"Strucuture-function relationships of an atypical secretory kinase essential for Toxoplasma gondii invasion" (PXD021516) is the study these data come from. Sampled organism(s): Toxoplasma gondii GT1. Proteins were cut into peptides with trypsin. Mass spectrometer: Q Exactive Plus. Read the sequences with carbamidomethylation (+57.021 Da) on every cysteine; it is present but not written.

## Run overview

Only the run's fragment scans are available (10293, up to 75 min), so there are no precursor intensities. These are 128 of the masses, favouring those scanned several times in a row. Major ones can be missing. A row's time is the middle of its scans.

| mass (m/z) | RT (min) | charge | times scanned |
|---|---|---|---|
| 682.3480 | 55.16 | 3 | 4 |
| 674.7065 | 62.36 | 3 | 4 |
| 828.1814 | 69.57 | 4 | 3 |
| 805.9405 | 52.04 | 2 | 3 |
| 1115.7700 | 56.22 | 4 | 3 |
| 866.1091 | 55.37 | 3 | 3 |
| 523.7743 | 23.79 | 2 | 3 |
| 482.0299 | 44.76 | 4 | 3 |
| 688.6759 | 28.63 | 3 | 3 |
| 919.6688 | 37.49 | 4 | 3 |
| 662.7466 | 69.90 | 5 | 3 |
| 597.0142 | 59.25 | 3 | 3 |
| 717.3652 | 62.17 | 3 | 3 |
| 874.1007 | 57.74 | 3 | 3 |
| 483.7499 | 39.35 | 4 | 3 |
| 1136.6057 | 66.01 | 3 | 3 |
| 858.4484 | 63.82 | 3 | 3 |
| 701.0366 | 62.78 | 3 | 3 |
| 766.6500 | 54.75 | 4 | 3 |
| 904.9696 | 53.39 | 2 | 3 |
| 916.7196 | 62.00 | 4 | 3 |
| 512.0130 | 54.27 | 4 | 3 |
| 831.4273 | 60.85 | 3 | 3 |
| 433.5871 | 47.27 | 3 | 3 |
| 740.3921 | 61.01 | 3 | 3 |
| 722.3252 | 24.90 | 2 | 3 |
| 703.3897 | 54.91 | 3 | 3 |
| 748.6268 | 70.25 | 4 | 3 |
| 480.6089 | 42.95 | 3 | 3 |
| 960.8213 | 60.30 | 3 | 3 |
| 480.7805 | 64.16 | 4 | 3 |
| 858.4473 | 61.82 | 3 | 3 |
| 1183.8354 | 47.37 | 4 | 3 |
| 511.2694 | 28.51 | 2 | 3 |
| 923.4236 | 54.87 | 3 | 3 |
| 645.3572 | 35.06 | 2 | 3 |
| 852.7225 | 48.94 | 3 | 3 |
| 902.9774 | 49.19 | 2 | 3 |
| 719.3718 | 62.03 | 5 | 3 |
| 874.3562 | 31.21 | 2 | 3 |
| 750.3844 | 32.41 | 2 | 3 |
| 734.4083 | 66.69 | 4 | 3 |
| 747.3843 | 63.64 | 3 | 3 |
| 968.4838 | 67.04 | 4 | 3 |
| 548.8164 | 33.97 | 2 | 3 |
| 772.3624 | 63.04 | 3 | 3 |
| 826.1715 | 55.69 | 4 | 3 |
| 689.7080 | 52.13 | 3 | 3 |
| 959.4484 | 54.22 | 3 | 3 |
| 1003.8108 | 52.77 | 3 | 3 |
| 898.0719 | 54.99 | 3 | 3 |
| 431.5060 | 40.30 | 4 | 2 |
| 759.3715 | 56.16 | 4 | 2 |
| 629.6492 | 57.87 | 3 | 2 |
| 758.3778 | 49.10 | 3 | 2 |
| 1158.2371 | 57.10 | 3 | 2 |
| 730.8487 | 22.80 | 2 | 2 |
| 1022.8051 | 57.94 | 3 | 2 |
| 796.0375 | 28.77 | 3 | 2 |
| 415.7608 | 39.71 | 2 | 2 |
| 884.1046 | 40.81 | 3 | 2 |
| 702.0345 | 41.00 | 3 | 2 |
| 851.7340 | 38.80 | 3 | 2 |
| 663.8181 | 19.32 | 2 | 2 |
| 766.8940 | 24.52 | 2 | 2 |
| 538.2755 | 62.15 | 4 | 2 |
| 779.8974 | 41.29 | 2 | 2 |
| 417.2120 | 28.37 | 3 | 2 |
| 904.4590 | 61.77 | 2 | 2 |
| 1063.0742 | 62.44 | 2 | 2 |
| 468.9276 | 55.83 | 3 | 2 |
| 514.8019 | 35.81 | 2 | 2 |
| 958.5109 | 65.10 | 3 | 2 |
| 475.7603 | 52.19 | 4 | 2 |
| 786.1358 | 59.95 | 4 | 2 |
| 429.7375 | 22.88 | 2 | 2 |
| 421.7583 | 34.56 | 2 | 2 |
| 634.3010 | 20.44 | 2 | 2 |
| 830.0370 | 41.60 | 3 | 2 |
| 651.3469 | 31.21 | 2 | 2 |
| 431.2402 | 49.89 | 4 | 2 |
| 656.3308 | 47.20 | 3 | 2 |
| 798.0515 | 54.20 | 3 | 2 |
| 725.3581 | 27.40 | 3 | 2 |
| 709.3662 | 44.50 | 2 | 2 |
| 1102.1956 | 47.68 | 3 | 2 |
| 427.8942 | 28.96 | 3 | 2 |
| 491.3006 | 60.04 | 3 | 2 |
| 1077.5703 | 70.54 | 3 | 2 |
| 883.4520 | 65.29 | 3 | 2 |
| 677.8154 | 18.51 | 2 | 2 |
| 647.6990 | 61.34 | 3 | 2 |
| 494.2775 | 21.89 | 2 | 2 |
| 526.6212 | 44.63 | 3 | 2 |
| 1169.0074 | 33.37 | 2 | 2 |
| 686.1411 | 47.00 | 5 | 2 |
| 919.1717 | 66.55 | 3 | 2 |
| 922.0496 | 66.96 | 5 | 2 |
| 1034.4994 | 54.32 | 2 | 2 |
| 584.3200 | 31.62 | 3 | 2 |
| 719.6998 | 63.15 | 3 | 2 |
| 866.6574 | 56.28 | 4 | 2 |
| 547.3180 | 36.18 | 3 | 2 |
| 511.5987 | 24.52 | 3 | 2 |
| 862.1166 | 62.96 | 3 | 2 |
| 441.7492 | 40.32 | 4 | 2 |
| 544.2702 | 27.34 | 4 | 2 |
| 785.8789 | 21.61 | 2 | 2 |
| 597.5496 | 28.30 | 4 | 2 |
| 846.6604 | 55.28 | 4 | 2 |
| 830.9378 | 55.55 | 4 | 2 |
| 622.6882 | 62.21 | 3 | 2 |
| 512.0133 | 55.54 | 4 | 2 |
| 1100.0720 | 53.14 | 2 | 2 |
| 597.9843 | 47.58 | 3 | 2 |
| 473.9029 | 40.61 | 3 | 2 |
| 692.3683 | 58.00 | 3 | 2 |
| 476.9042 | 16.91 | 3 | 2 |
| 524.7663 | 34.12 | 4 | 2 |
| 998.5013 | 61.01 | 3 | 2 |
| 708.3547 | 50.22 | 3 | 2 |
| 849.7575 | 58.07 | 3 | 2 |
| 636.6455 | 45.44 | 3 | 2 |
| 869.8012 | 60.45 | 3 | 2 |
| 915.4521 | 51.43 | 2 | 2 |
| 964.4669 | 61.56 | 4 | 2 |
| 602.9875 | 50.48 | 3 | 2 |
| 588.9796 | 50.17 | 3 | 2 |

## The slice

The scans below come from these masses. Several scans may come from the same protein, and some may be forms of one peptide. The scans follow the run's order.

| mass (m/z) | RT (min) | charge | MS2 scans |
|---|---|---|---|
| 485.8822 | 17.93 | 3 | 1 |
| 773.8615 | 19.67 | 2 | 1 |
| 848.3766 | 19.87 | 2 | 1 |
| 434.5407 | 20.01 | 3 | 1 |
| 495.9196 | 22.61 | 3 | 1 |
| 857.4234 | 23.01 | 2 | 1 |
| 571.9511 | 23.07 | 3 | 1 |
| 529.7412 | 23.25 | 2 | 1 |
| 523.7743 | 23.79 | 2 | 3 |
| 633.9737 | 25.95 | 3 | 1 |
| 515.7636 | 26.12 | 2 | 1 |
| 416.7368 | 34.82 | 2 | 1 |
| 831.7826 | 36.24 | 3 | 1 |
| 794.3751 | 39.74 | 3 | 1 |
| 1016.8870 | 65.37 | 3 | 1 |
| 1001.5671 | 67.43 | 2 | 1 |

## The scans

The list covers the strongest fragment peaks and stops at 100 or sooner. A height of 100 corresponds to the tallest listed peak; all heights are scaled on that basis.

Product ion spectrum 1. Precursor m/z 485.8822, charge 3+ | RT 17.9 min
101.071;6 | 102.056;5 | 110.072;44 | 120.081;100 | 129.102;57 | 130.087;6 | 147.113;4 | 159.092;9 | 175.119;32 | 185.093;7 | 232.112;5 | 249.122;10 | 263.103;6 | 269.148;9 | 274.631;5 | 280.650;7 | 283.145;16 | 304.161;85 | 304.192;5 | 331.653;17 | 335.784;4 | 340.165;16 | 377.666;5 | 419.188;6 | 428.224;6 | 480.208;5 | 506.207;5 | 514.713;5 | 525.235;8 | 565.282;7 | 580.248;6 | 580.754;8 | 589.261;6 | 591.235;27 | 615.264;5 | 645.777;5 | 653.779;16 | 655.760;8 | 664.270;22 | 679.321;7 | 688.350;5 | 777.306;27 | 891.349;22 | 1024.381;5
Call: KGGGGAHNWGDDER
Estimated confidence: confident
From: Hyaluronan/mRNA-binding protein domain-containing protein (TGGT1_321680, A0A125YT80)
Assignments:
102.056: imm. E
110.072: imm. H
159.092: imm. W
175.119: y1
274.631: b7-NH3++
283.145: b7++
304.161: y2
331.653: b8-NH3++
340.165: b8++
419.188: y3
428.224: b6
480.208: parent-NH3+++
514.713: y8++
565.282: b7
591.235: y5
655.760: y13-NH3++
664.270: y13++
679.321: b8
777.306: y6
891.349: y7

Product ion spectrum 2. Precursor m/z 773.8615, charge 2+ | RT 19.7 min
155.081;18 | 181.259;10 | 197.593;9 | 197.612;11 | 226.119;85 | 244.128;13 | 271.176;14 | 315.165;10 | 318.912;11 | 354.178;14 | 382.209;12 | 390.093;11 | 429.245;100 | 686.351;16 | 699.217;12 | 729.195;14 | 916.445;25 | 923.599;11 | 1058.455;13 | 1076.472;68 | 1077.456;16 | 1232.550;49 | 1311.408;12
Call: ATAAGVCTEQEPQGK
Estimated confidence: probable
From: Suppressor of forked domain-containing protein (TGGT1_230010, S7V2H5)
Assignments:
155.081: b2-H2O
226.119: b3-H2O
244.128: b3
315.165: b4
354.178: b5-H2O
429.245: y4
686.351: y6
916.445: y8
1058.455: y9-H2O
1076.472: y9
1232.550: y11

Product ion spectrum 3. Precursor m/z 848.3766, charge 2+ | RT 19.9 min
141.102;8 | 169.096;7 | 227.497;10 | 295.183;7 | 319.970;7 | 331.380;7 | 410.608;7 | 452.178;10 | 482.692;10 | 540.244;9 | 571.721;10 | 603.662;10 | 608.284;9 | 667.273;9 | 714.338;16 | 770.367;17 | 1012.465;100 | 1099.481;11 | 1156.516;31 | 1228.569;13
Call: APADNAGSPGGSPCPNAR
Estimated confidence: probable
From: Endonuclease/exonuclease/phosphatase family protein (TGGT1_288800, S7VY97)
Assignments:
141.102: a2
169.096: b2
452.178: b5-NH3
540.244: b6
667.273: b8-NH3
714.338: y6
1012.465: y10
1099.481: y11
1156.516: y12

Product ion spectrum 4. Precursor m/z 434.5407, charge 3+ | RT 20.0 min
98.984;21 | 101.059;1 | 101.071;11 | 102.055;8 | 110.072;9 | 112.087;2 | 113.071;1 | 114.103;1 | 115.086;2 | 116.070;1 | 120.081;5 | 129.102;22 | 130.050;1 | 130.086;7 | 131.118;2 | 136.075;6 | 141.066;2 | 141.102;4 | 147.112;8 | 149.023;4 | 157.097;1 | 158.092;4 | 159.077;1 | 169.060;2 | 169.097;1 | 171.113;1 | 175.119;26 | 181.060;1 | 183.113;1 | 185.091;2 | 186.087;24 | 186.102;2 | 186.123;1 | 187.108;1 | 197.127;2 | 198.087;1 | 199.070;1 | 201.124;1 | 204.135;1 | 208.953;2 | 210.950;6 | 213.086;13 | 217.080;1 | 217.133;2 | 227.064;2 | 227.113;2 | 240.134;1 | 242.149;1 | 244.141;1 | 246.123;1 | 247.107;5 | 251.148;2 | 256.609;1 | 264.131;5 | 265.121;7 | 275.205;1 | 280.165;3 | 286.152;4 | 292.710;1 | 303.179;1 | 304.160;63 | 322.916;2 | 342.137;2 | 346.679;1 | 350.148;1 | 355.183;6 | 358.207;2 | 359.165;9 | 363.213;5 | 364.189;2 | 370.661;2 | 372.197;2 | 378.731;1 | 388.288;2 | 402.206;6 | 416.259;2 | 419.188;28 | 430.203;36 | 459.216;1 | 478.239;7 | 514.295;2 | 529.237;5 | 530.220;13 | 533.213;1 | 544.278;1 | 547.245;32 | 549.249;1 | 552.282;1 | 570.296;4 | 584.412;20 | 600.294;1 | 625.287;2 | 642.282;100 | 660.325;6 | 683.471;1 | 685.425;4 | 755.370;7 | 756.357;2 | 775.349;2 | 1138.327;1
Call: SRDAPDIQDER
Estimated confidence: confident
From: Hyaluronan/mRNA-binding protein domain-containing protein (TGGT1_321680, A0A125YT80)
Assignments:
101.071: imm. Q
102.055: imm. E
112.087: imm. R-NH3
141.102: internal-AP-CO
158.092: y1-NH3
169.097: internal-AP
175.119: y1
185.091: internal-PD-CO
213.086: internal-PD
227.113: b2-NH3
242.149: internal-IQ
244.141: b2
264.131: b5++
265.121: y4-H2O++
286.152: y2-H2O
304.160: y2
342.137: b3-NH3
359.165: b3
402.206: a4
419.188: y3
430.203: b4
529.237: y4-H2O
530.220: y4-NH3
547.245: y4
642.282: b6
660.325: y5
755.370: b7
775.349: y6

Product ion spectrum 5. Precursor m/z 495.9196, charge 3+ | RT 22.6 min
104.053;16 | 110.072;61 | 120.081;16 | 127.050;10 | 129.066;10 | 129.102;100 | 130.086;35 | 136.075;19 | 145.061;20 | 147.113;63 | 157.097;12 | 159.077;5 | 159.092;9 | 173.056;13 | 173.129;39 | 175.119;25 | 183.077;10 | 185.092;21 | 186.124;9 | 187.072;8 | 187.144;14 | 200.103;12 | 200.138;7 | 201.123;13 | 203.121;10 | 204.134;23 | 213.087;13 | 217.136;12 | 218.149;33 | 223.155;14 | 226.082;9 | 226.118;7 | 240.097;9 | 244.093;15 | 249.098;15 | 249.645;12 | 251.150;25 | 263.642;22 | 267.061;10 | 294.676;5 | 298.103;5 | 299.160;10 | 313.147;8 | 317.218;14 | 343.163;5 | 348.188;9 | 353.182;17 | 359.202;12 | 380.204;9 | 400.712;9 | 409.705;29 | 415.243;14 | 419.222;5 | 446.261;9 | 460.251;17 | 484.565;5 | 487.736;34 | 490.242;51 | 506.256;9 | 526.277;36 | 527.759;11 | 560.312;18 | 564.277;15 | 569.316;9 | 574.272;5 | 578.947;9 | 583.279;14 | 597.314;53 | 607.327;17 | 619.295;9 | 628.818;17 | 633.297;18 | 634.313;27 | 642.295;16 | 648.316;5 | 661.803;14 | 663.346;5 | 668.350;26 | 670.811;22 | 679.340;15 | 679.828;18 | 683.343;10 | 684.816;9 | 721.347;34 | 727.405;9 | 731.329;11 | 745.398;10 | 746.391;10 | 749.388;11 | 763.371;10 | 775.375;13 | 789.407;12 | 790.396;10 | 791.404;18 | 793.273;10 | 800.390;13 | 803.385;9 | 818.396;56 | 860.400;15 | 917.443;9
Call: HIFQAAPSGASASNK
Estimated confidence: confident
From: Endonuclease/exonuclease/phosphatase family protein (TGGT1_288800, S7VY97)
Assignments:
110.072: imm. H
120.081: imm. F
129.102: y1-H2O
130.086: y1-NH3
147.113: y1
223.155: a2
251.150: b2
263.642: b4++
299.160: b5++
313.147: internal-APSG
348.188: y3
380.204: b3-H2O
409.705: y9++
419.222: y4
460.251: internal-IFQA
490.242: parent-NH3+++
506.256: y5
526.277: b4
569.316: a5
597.314: b5
634.313: y7
661.803: b14-NH3++
668.350: b6
721.347: y8
800.390: y9-H2O
818.396: y9

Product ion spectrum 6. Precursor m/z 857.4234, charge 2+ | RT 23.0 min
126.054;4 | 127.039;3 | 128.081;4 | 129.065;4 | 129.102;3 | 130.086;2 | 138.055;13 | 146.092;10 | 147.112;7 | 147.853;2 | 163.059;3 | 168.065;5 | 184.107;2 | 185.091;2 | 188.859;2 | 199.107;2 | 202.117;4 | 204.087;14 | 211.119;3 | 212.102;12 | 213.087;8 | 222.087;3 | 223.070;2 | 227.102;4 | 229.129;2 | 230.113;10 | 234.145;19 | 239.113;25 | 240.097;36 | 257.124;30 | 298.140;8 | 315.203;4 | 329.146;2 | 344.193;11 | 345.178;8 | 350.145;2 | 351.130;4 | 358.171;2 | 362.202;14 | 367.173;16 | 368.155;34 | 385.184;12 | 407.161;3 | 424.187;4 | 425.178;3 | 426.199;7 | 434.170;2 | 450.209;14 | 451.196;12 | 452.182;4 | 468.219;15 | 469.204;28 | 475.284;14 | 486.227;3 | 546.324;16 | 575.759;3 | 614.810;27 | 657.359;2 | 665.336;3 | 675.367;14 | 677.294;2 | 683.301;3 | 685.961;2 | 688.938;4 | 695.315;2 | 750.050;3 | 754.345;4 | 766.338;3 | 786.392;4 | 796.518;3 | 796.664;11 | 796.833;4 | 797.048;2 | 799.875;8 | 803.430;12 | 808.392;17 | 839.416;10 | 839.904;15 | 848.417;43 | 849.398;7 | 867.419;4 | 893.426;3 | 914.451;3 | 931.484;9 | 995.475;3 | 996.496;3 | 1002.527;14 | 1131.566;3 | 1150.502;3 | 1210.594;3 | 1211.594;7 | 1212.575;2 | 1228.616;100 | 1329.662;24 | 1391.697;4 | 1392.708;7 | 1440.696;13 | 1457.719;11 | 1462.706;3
Call: QQQTPEAQQEALQSK
Estimated confidence: confident
From: RNA recognition motif-containing protein (TGGT1_294710, A0A125YVJ2)
Assignments:
129.102: y1-H2O
130.086: y1-NH3
147.112: y1
199.107: internal-TP
202.117: internal-QT-CO
212.102: internal-QT-H2O
227.102: internal-PE
229.129: a2
230.113: internal-QT
234.145: y2
239.113: b2-H2O
240.097: b2-NH3
257.124: b2
298.140: internal-PEA
329.146: internal-EAQ
344.193: y3-H2O
345.178: y3-NH3
358.171: internal-QQT
362.202: y3
367.173: b3-H2O
368.155: b3-NH3
385.184: b3
426.199: internal-PEAQ
468.219: b4-H2O
469.204: b4-NH3
475.284: y4
486.227: b4
546.324: y5
614.810: y11++
657.359: y6-H2O
665.336: y12++
675.367: y6
683.301: internal-PEAQQE
766.338: b7-NH3
786.392: y7-NH3
803.430: y7
848.417: parent-H2O++
914.451: y8-NH3
931.484: y8
1002.527: y9
1131.566: y10
1150.502: b10-H2O
1210.594: y11-H2O
1211.594: y11-NH3
1228.616: y11
1329.662: y12
1440.696: y13-NH3
1457.719: y13
1462.706: b13-H2O

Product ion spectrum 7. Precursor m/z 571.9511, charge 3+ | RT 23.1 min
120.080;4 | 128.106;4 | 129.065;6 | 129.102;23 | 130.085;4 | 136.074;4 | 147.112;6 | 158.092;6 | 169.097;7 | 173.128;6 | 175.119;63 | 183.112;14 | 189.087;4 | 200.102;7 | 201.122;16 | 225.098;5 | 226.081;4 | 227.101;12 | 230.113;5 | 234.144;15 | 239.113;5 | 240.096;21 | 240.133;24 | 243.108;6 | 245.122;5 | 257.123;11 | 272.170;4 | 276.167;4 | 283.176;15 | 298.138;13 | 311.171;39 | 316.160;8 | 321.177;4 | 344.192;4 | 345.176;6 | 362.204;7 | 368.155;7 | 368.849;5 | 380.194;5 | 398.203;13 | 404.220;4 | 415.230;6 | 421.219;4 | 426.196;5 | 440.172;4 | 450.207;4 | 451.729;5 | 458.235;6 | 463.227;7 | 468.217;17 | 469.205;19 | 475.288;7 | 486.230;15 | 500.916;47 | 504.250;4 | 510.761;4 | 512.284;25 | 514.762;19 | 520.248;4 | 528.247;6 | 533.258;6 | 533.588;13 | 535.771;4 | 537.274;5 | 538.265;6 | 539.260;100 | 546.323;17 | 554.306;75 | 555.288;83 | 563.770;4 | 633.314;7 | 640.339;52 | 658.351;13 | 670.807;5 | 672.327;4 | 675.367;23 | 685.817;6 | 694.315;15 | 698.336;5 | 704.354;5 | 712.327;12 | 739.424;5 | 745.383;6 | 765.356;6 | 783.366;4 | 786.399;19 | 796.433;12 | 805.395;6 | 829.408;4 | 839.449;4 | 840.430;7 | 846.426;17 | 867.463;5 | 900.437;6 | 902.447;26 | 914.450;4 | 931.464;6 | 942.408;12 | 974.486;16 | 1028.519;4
Same neutral mass as scan 6, in a different charge state and at about the same time. Recurring here: scan 6's b2, b4, y1, y2, y3, y4, y5 and y6.
Call: QQQTPEAQQEALQSK
Estimated confidence: confident
From: RNA recognition motif-containing protein (TGGT1_294710, A0A125YVJ2)
Assignments:
129.102: y1-H2O
130.085: y1-NH3
147.112: y1
234.144: y2
239.113: b2-H2O
240.096: b2-NH3
257.123: b2
298.138: internal-PEA
344.192: y3-H2O
345.176: y3-NH3
362.204: y3
368.155: b3-NH3
426.196: internal-PEAQ
458.235: a4
468.217: b4-H2O
469.205: b4-NH3
475.288: y4
486.230: b4
546.323: y5
658.351: y6-NH3
675.367: y6
694.315: b6-H2O
712.327: b6
765.356: b7-H2O
783.366: b7
786.399: y7-NH3
914.450: y8-NH3

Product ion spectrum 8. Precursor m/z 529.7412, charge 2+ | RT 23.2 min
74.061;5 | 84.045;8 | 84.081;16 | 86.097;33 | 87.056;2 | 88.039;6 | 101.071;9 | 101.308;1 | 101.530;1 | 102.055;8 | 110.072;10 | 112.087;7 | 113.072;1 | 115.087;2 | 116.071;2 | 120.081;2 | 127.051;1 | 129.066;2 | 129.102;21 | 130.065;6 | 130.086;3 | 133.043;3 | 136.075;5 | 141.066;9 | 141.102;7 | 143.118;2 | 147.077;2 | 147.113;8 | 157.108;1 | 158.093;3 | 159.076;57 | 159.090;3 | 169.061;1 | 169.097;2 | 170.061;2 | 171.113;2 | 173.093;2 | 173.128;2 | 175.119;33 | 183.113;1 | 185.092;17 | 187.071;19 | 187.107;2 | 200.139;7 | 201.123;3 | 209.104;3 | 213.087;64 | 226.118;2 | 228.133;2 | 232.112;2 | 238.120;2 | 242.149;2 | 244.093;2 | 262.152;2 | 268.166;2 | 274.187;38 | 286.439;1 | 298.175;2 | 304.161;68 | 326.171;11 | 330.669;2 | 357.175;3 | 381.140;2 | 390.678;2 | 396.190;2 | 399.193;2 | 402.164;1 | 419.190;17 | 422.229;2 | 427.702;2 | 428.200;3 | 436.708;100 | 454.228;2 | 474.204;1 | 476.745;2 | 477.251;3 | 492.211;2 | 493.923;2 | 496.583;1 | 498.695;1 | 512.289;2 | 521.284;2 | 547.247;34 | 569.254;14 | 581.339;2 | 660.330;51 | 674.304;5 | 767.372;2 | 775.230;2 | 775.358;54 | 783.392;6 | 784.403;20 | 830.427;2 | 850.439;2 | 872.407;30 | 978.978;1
Compared with scan 4, the neutral mass is about 243.13 Da lighter. Shared peaks include that scan's y1, y2, y3, y4, y5 and y6. Moved by the same mass: that scan's b4 to 187.071 (b2 here).
Call: DAPDIQDER
Estimated confidence: confident
From: Hyaluronan/mRNA-binding protein domain-containing protein (TGGT1_321680, A0A125YT80)
Assignments:
84.045: imm. E-H2O
86.097: imm. L/I
88.039: a1
101.071: imm. Q
102.055: imm. E
112.087: imm. R-NH3
141.102: internal-AP-CO
157.108: y1-H2O
158.093: y1-NH3
159.076: a2
169.061: b2-H2O
169.097: internal-AP
175.119: y1
185.092: internal-PD-CO
187.071: b2
213.087: internal-PD
242.149: internal-IQ
244.093: internal-QD
304.161: y2
326.171: internal-PDI
330.669: y5++
357.175: internal-DIQ
381.140: b4-H2O
402.164: y3-NH3
419.190: y3
427.702: y7-H2O++
428.200: y7-NH3++
436.708: y7++
454.228: internal-PDIQ
547.247: y4
569.254: internal-PDIQD
660.330: y5
775.358: y6
872.407: y7

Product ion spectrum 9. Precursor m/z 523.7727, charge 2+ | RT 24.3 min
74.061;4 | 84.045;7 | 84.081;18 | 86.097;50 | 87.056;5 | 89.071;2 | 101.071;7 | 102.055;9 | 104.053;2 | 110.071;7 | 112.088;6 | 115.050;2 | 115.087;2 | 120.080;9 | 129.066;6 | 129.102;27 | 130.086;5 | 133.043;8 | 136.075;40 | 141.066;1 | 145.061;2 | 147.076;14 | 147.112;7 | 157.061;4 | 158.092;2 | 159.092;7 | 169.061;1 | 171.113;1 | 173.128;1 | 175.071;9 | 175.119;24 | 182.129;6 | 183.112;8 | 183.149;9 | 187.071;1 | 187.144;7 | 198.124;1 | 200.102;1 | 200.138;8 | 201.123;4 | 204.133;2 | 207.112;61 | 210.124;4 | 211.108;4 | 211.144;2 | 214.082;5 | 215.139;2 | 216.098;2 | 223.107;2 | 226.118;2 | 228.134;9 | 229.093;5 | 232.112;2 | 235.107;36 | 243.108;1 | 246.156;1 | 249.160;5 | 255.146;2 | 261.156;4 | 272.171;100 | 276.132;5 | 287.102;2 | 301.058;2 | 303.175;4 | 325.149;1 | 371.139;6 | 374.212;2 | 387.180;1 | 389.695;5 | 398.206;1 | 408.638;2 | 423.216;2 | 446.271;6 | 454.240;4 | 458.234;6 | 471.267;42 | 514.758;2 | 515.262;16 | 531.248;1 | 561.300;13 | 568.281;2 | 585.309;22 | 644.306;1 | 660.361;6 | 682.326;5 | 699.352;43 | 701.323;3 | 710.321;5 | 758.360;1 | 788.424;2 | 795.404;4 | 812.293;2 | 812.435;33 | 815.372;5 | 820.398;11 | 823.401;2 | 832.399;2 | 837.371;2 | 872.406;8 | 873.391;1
Call: AYLNNPAQR
Estimated confidence: confident
From: RNA recognition motif-containing protein (TGGT1_294710, A0A125YVJ2)
Assignments:
84.045: imm. Q-NH3
86.097: imm. L/I
87.056: imm. N
101.071: imm. Q
112.088: imm. R-NH3
136.075: imm. Y
158.092: y1-NH3
175.119: y1
200.102: internal-AQ
200.138: internal-LN-CO
207.112: a2
228.134: internal-LN
229.093: internal-NN
235.107: b2
303.175: y2
374.212: y3
398.206: y7-NH3++
454.240: y4-NH3
471.267: y4
515.262: parent-NH3++
568.281: y5-NH3
585.309: y5
682.326: y6-NH3
699.352: y6
795.404: y7-NH3
812.435: y7

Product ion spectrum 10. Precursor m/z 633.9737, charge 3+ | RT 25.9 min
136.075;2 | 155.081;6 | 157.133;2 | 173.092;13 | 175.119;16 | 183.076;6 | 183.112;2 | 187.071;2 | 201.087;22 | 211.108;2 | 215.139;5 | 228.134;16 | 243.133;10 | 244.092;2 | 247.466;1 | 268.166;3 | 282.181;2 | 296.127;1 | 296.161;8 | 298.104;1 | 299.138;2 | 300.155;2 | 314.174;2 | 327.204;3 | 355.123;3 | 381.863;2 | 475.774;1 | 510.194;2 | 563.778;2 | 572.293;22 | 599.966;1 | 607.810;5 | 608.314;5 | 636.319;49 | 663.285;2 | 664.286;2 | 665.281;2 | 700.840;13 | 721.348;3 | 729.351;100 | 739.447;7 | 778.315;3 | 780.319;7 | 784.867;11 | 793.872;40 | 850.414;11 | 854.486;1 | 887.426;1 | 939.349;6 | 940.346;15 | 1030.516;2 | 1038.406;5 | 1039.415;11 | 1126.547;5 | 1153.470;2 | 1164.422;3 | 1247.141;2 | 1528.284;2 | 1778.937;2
Call: EALEGEGAPAASREEVER
Estimated confidence: probable
From: RNA recognition motif-containing protein (TGGT1_294710, A0A125YVJ2)
Assignments:
173.092: a2
175.119: y1
183.076: b2-H2O
187.071: internal-EG
201.087: b2
215.139: internal-LE-CO
243.133: internal-LE
244.092: internal-GEG
296.161: b3-H2O
300.155: internal-LEG
314.174: b3
563.778: y10-NH3++
572.293: y10++
607.810: y11++
608.314: y11++ M+1
636.319: y12++
700.840: y13++
729.351: y14++
784.867: y15-H2O++
793.872: y15++
850.414: y16++
887.426: y7-NH3
1126.547: y10-NH3

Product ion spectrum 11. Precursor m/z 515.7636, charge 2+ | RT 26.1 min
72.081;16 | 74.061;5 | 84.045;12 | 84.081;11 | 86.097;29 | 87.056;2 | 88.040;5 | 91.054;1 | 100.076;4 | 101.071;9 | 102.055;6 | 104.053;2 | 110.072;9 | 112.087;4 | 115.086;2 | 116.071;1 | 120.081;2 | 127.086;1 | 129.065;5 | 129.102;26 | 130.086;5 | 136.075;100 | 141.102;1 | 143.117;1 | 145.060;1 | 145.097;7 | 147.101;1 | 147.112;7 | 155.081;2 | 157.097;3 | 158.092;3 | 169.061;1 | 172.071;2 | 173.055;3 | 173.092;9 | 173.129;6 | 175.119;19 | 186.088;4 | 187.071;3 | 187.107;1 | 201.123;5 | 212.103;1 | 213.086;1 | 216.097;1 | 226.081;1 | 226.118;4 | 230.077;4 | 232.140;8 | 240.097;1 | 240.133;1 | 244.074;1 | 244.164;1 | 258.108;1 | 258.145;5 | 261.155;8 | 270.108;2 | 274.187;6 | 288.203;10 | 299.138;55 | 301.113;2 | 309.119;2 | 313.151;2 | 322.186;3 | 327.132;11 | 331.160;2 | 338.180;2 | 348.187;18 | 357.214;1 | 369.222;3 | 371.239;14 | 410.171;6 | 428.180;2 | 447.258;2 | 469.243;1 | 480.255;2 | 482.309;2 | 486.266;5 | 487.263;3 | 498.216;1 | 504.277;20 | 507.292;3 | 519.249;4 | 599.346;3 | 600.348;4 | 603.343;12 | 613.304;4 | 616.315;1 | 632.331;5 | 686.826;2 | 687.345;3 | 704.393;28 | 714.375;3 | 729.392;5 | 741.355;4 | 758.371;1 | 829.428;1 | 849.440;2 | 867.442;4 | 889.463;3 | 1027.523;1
Call: YYTVGVSNK
Estimated confidence: confident
From: Hyaluronan/mRNA-binding protein domain-containing protein (TGGT1_321680, A0A125YT80)
Assignments:
72.081: imm. V
74.061: imm. T
84.081: imm. K-NH3
87.056: imm. N
129.102: y1-H2O
130.086: y1-NH3
136.075: imm. Y
147.112: y1
157.097: internal-VG
173.129: internal-TV-CO
187.107: internal-VS
201.123: internal-TV
240.133: internal-TVG-H2O
258.145: internal-TVG
261.155: y2
299.138: a2
309.119: b2-H2O
327.132: b2
331.160: y3-NH3
348.187: y3
357.214: internal-TVGV
410.171: b3-H2O
428.180: b3
447.258: y4
486.266: y5-H2O
504.277: y5
603.343: y6
704.393: y7
849.440: y8-H2O

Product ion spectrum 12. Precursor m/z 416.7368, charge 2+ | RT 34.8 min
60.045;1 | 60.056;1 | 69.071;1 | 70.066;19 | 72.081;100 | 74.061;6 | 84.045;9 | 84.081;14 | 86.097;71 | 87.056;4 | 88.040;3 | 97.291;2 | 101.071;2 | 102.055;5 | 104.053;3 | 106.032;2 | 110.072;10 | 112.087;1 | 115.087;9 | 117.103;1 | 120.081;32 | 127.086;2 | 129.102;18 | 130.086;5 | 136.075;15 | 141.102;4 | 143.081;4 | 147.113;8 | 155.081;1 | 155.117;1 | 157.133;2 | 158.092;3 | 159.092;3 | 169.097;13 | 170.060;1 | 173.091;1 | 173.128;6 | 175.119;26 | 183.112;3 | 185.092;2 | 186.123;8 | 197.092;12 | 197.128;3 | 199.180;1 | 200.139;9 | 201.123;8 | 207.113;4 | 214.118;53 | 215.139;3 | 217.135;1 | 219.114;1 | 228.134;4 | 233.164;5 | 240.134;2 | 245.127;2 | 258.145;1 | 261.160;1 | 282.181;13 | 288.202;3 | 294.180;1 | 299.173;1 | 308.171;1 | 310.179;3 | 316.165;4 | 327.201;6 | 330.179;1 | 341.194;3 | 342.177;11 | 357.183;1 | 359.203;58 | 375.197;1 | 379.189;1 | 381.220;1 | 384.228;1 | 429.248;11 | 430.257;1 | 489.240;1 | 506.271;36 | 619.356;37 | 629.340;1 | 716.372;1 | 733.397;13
Call: VNLFPSR
Estimated confidence: confident
From: Hyaluronan/mRNA-binding protein domain-containing protein (TGGT1_321680, A0A125YT80)
Assignments:
60.045: imm. S
70.066: imm. P
72.081: imm. V
86.097: imm. L/I
87.056: imm. N
112.087: imm. R-NH3
120.081: imm. F
158.092: y1-NH3
175.119: y1
185.092: internal-PS
186.123: a2
197.092: b2-NH3
200.139: internal-NL-CO
214.118: b2
228.134: internal-NL
233.164: internal-LF-CO
245.127: y2-NH3
261.160: internal-LF
310.179: y5++
327.201: b3
341.194: y3-H2O
342.177: y3-NH3
359.203: y3
489.240: y4-NH3
506.271: y4
619.356: y5
716.372: y6-NH3
733.397: y6

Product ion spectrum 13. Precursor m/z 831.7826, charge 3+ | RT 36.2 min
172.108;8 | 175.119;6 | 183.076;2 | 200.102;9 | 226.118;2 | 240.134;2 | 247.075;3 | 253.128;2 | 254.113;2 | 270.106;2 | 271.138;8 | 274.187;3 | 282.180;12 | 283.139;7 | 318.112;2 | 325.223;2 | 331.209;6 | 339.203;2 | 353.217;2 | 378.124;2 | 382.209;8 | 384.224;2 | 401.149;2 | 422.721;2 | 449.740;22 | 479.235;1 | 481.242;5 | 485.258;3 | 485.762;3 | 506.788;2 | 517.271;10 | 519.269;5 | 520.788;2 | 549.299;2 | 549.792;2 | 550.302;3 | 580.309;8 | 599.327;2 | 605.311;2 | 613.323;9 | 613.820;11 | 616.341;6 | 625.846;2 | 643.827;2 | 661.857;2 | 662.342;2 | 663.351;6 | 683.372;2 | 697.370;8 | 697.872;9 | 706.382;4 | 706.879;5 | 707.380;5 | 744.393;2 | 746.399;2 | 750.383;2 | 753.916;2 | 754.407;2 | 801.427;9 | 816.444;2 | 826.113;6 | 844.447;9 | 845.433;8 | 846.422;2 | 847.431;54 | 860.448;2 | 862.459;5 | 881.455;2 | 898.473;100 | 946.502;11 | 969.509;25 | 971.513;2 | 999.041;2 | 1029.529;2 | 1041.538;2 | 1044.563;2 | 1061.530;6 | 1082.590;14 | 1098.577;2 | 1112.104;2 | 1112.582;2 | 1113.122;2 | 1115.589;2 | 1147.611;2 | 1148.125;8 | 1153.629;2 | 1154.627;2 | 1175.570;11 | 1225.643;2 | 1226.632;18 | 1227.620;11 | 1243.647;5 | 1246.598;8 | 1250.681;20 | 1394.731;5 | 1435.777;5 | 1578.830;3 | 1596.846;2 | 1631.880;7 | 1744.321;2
Call: QAALNVQHPVGQPALAPGQVGEGVR
Estimated confidence: confident
From: RNA recognition motif-containing protein (TGGT1_294710, A0A125YVJ2)
Assignments:
172.108: a2
175.119: y1
183.076: b2-NH3
200.102: b2
226.118: internal-QP
253.128: b3-H2O
254.113: b3-NH3
271.138: b3
274.187: y2
282.180: internal-PAL
283.139: internal-GQP
331.209: y3
339.203: internal-LAPG
353.217: internal-PALA
382.209: internal-PVGQ
384.224: b4
422.721: b8-H2O++
449.740: y9++
479.235: internal-NVQH
481.242: b5-NH3
485.258: y10++
485.762: y10++ M+1
517.271: y5
520.788: b10-H2O++
549.299: b11-H2O++
549.792: b11-NH3++
580.309: b6-NH3
613.323: b12-H2O++
613.820: b12-NH3++
616.341: y6
625.846: y13++
661.857: b13-H2O++
662.342: b13-NH3++
697.370: b14-H2O++
697.872: b14-NH3++
706.382: b14++
706.879: b14++ M+1
707.380: b7-H2O
744.393: y7
753.916: b15-H2O++
754.407: b15-NH3++
801.427: y8
816.444: y17++
826.113: parent-NH3+++
844.447: b8-H2O
845.433: b8-NH3
862.459: b8
881.455: y9-NH3
898.473: y9
969.509: y10
1041.538: b10-NH3
1082.590: y11
1098.577: b11-NH3
1112.104: y22++
1115.589: b11
1147.611: y23++
1153.629: y12
1154.627: y12 M+1
1225.643: b12-H2O
1226.632: b12-NH3
1243.647: b12
1250.681: y13
1394.731: b14-NH3
1435.777: y15
1578.830: b16-NH3
1631.880: y17

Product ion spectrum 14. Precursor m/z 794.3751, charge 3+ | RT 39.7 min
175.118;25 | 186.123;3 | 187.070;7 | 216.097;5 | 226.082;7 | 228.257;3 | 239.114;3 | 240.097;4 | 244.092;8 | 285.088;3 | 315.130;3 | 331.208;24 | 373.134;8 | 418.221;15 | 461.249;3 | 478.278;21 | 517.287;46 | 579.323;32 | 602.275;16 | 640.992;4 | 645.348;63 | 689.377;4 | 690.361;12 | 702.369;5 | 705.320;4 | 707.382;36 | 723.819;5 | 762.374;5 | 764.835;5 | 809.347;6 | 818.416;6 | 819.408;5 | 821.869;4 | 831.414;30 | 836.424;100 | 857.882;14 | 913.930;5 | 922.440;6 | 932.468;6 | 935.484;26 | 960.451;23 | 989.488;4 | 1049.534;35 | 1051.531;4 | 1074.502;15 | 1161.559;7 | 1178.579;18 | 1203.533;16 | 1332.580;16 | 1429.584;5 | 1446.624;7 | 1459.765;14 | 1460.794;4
Call: RNFVQGEENEENVEQTFGVR
Estimated confidence: confident
From: Hyaluronan/mRNA-binding protein domain-containing protein (TGGT1_321680, A0A125YT80)
Assignments:
175.118: y1
187.070: internal-GE
216.097: internal-EN-CO
226.082: internal-EN-H2O
244.092: internal-EN
315.130: internal-QGE
331.208: y3
373.134: internal-EEN
418.221: b3
461.249: y4-NH3
478.278: y4
517.287: b4
579.323: y5
602.275: b10++
645.348: b5
689.377: y6-H2O
690.361: y6-NH3
702.369: b6
707.382: y6
723.819: b12++
764.835: b13-NH3++
818.416: y7-H2O
819.408: y7-NH3
831.414: b7
836.424: y7
935.484: y8
960.451: b8
1049.534: y9
1074.502: b9
1161.559: y10-NH3
1178.579: y10
1203.533: b10
1332.580: b11
1429.584: b12-NH3
1446.624: b12

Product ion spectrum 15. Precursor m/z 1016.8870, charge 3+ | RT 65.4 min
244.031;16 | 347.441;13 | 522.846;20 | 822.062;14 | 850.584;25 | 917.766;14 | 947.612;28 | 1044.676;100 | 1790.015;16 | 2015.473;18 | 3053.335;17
Call: ESQSVVNFRDPDGVLFDVPPPPILAVLK
Estimated confidence: possible
From: RNA recognition motif-containing protein (TGGT1_294710, A0A125YVJ2), if the peptide is right
Assignments:
522.846: y10++
850.584: y8
947.612: y9
1044.676: y10
1790.015: y17

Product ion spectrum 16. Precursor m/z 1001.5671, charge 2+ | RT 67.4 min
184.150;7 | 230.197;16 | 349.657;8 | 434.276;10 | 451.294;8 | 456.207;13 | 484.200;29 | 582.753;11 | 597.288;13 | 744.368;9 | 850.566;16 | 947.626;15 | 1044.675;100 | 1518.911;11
Call: DPDGVLFDVPPPPILAVLK
Estimated confidence: probable
From: RNA recognition motif-containing protein (TGGT1_294710, A0A125YVJ2)
Assignments:
456.207: a5
484.200: b5
597.288: b6
744.368: b7
850.566: y8
947.626: y9
1044.675: y10
1518.911: y14

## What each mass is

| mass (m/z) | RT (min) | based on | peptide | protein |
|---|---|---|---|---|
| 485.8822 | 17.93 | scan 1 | KGGGGAHNWGDDER | Hyaluronan/mRNA-binding protein domain-containing protein (A0A125YT80) |
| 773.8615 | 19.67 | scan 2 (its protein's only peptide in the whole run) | ATAAGVCTEQEPQGK | Suppressor of forked domain-containing protein (S7V2H5) (rests on one peptide) |
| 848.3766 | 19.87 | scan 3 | APADNAGSPGGSPCPNAR | Endonuclease/exonuclease/phosphatase family protein (S7VY97) |
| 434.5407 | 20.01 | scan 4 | SRDAPDIQDER | Hyaluronan/mRNA-binding protein domain-containing protein (A0A125YT80) |
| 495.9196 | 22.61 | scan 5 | HIFQAAPSGASASNK | Endonuclease/exonuclease/phosphatase family protein (S7VY97) |
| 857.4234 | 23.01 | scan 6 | QQQTPEAQQEALQSK | RNA recognition motif-containing protein (A0A125YVJ2) |
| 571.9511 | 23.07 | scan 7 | QQQTPEAQQEALQSK | RNA recognition motif-containing protein (A0A125YVJ2) |
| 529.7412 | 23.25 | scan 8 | DAPDIQDER | Hyaluronan/mRNA-binding protein domain-containing protein (A0A125YT80) |
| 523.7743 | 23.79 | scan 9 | AYLNNPAQR | RNA recognition motif-containing protein (A0A125YVJ2) |
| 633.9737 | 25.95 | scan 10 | EALEGEGAPAASREEVER | RNA recognition motif-containing protein (A0A125YVJ2) |
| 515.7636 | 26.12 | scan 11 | YYTVGVSNK | Hyaluronan/mRNA-binding protein domain-containing protein (A0A125YT80) |
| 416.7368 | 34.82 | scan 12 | VNLFPSR | Hyaluronan/mRNA-binding protein domain-containing protein (A0A125YT80) |
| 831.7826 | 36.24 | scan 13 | QAALNVQHPVGQPALAPGQVGEGVR | RNA recognition motif-containing protein (A0A125YVJ2) |
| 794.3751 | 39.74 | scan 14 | RNFVQGEENEENVEQTFGVR | Hyaluronan/mRNA-binding protein domain-containing protein (A0A125YT80) |
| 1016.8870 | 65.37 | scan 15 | ESQSVVNFRDPDGVLFDVPPPPILAVLK (uncertain) | RNA recognition motif-containing protein (A0A125YVJ2), if the peptide is right |
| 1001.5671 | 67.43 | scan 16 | DPDGVLFDVPPPPILAVLK | RNA recognition motif-containing protein (A0A125YVJ2) |

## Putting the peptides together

- Scans 1, 4, 8, 11, 12 and 14: 6 peptides of Hyaluronan/mRNA-binding protein domain-containing protein (TGGT1_321680, A0A125YT80). These scans cover residues 7-15, 120-139, 177-190, 318-324 and 354-364 of its 372 residues.
- Scans 3 and 5: 2 peptides of Endonuclease/exonuclease/phosphatase family protein (TGGT1_288800, S7VY97). These scans cover residues 16-33 and 340-354 of its 842 residues.
- Scans 6, 7, 9, 10, 13 and 16: 5 peptides of RNA recognition motif-containing protein (TGGT1_294710, A0A125YVJ2). These scans cover residues 54-62, 128-152, 357-390 and 1083-1100 of its 1151 residues. Scan 15 may belong here too.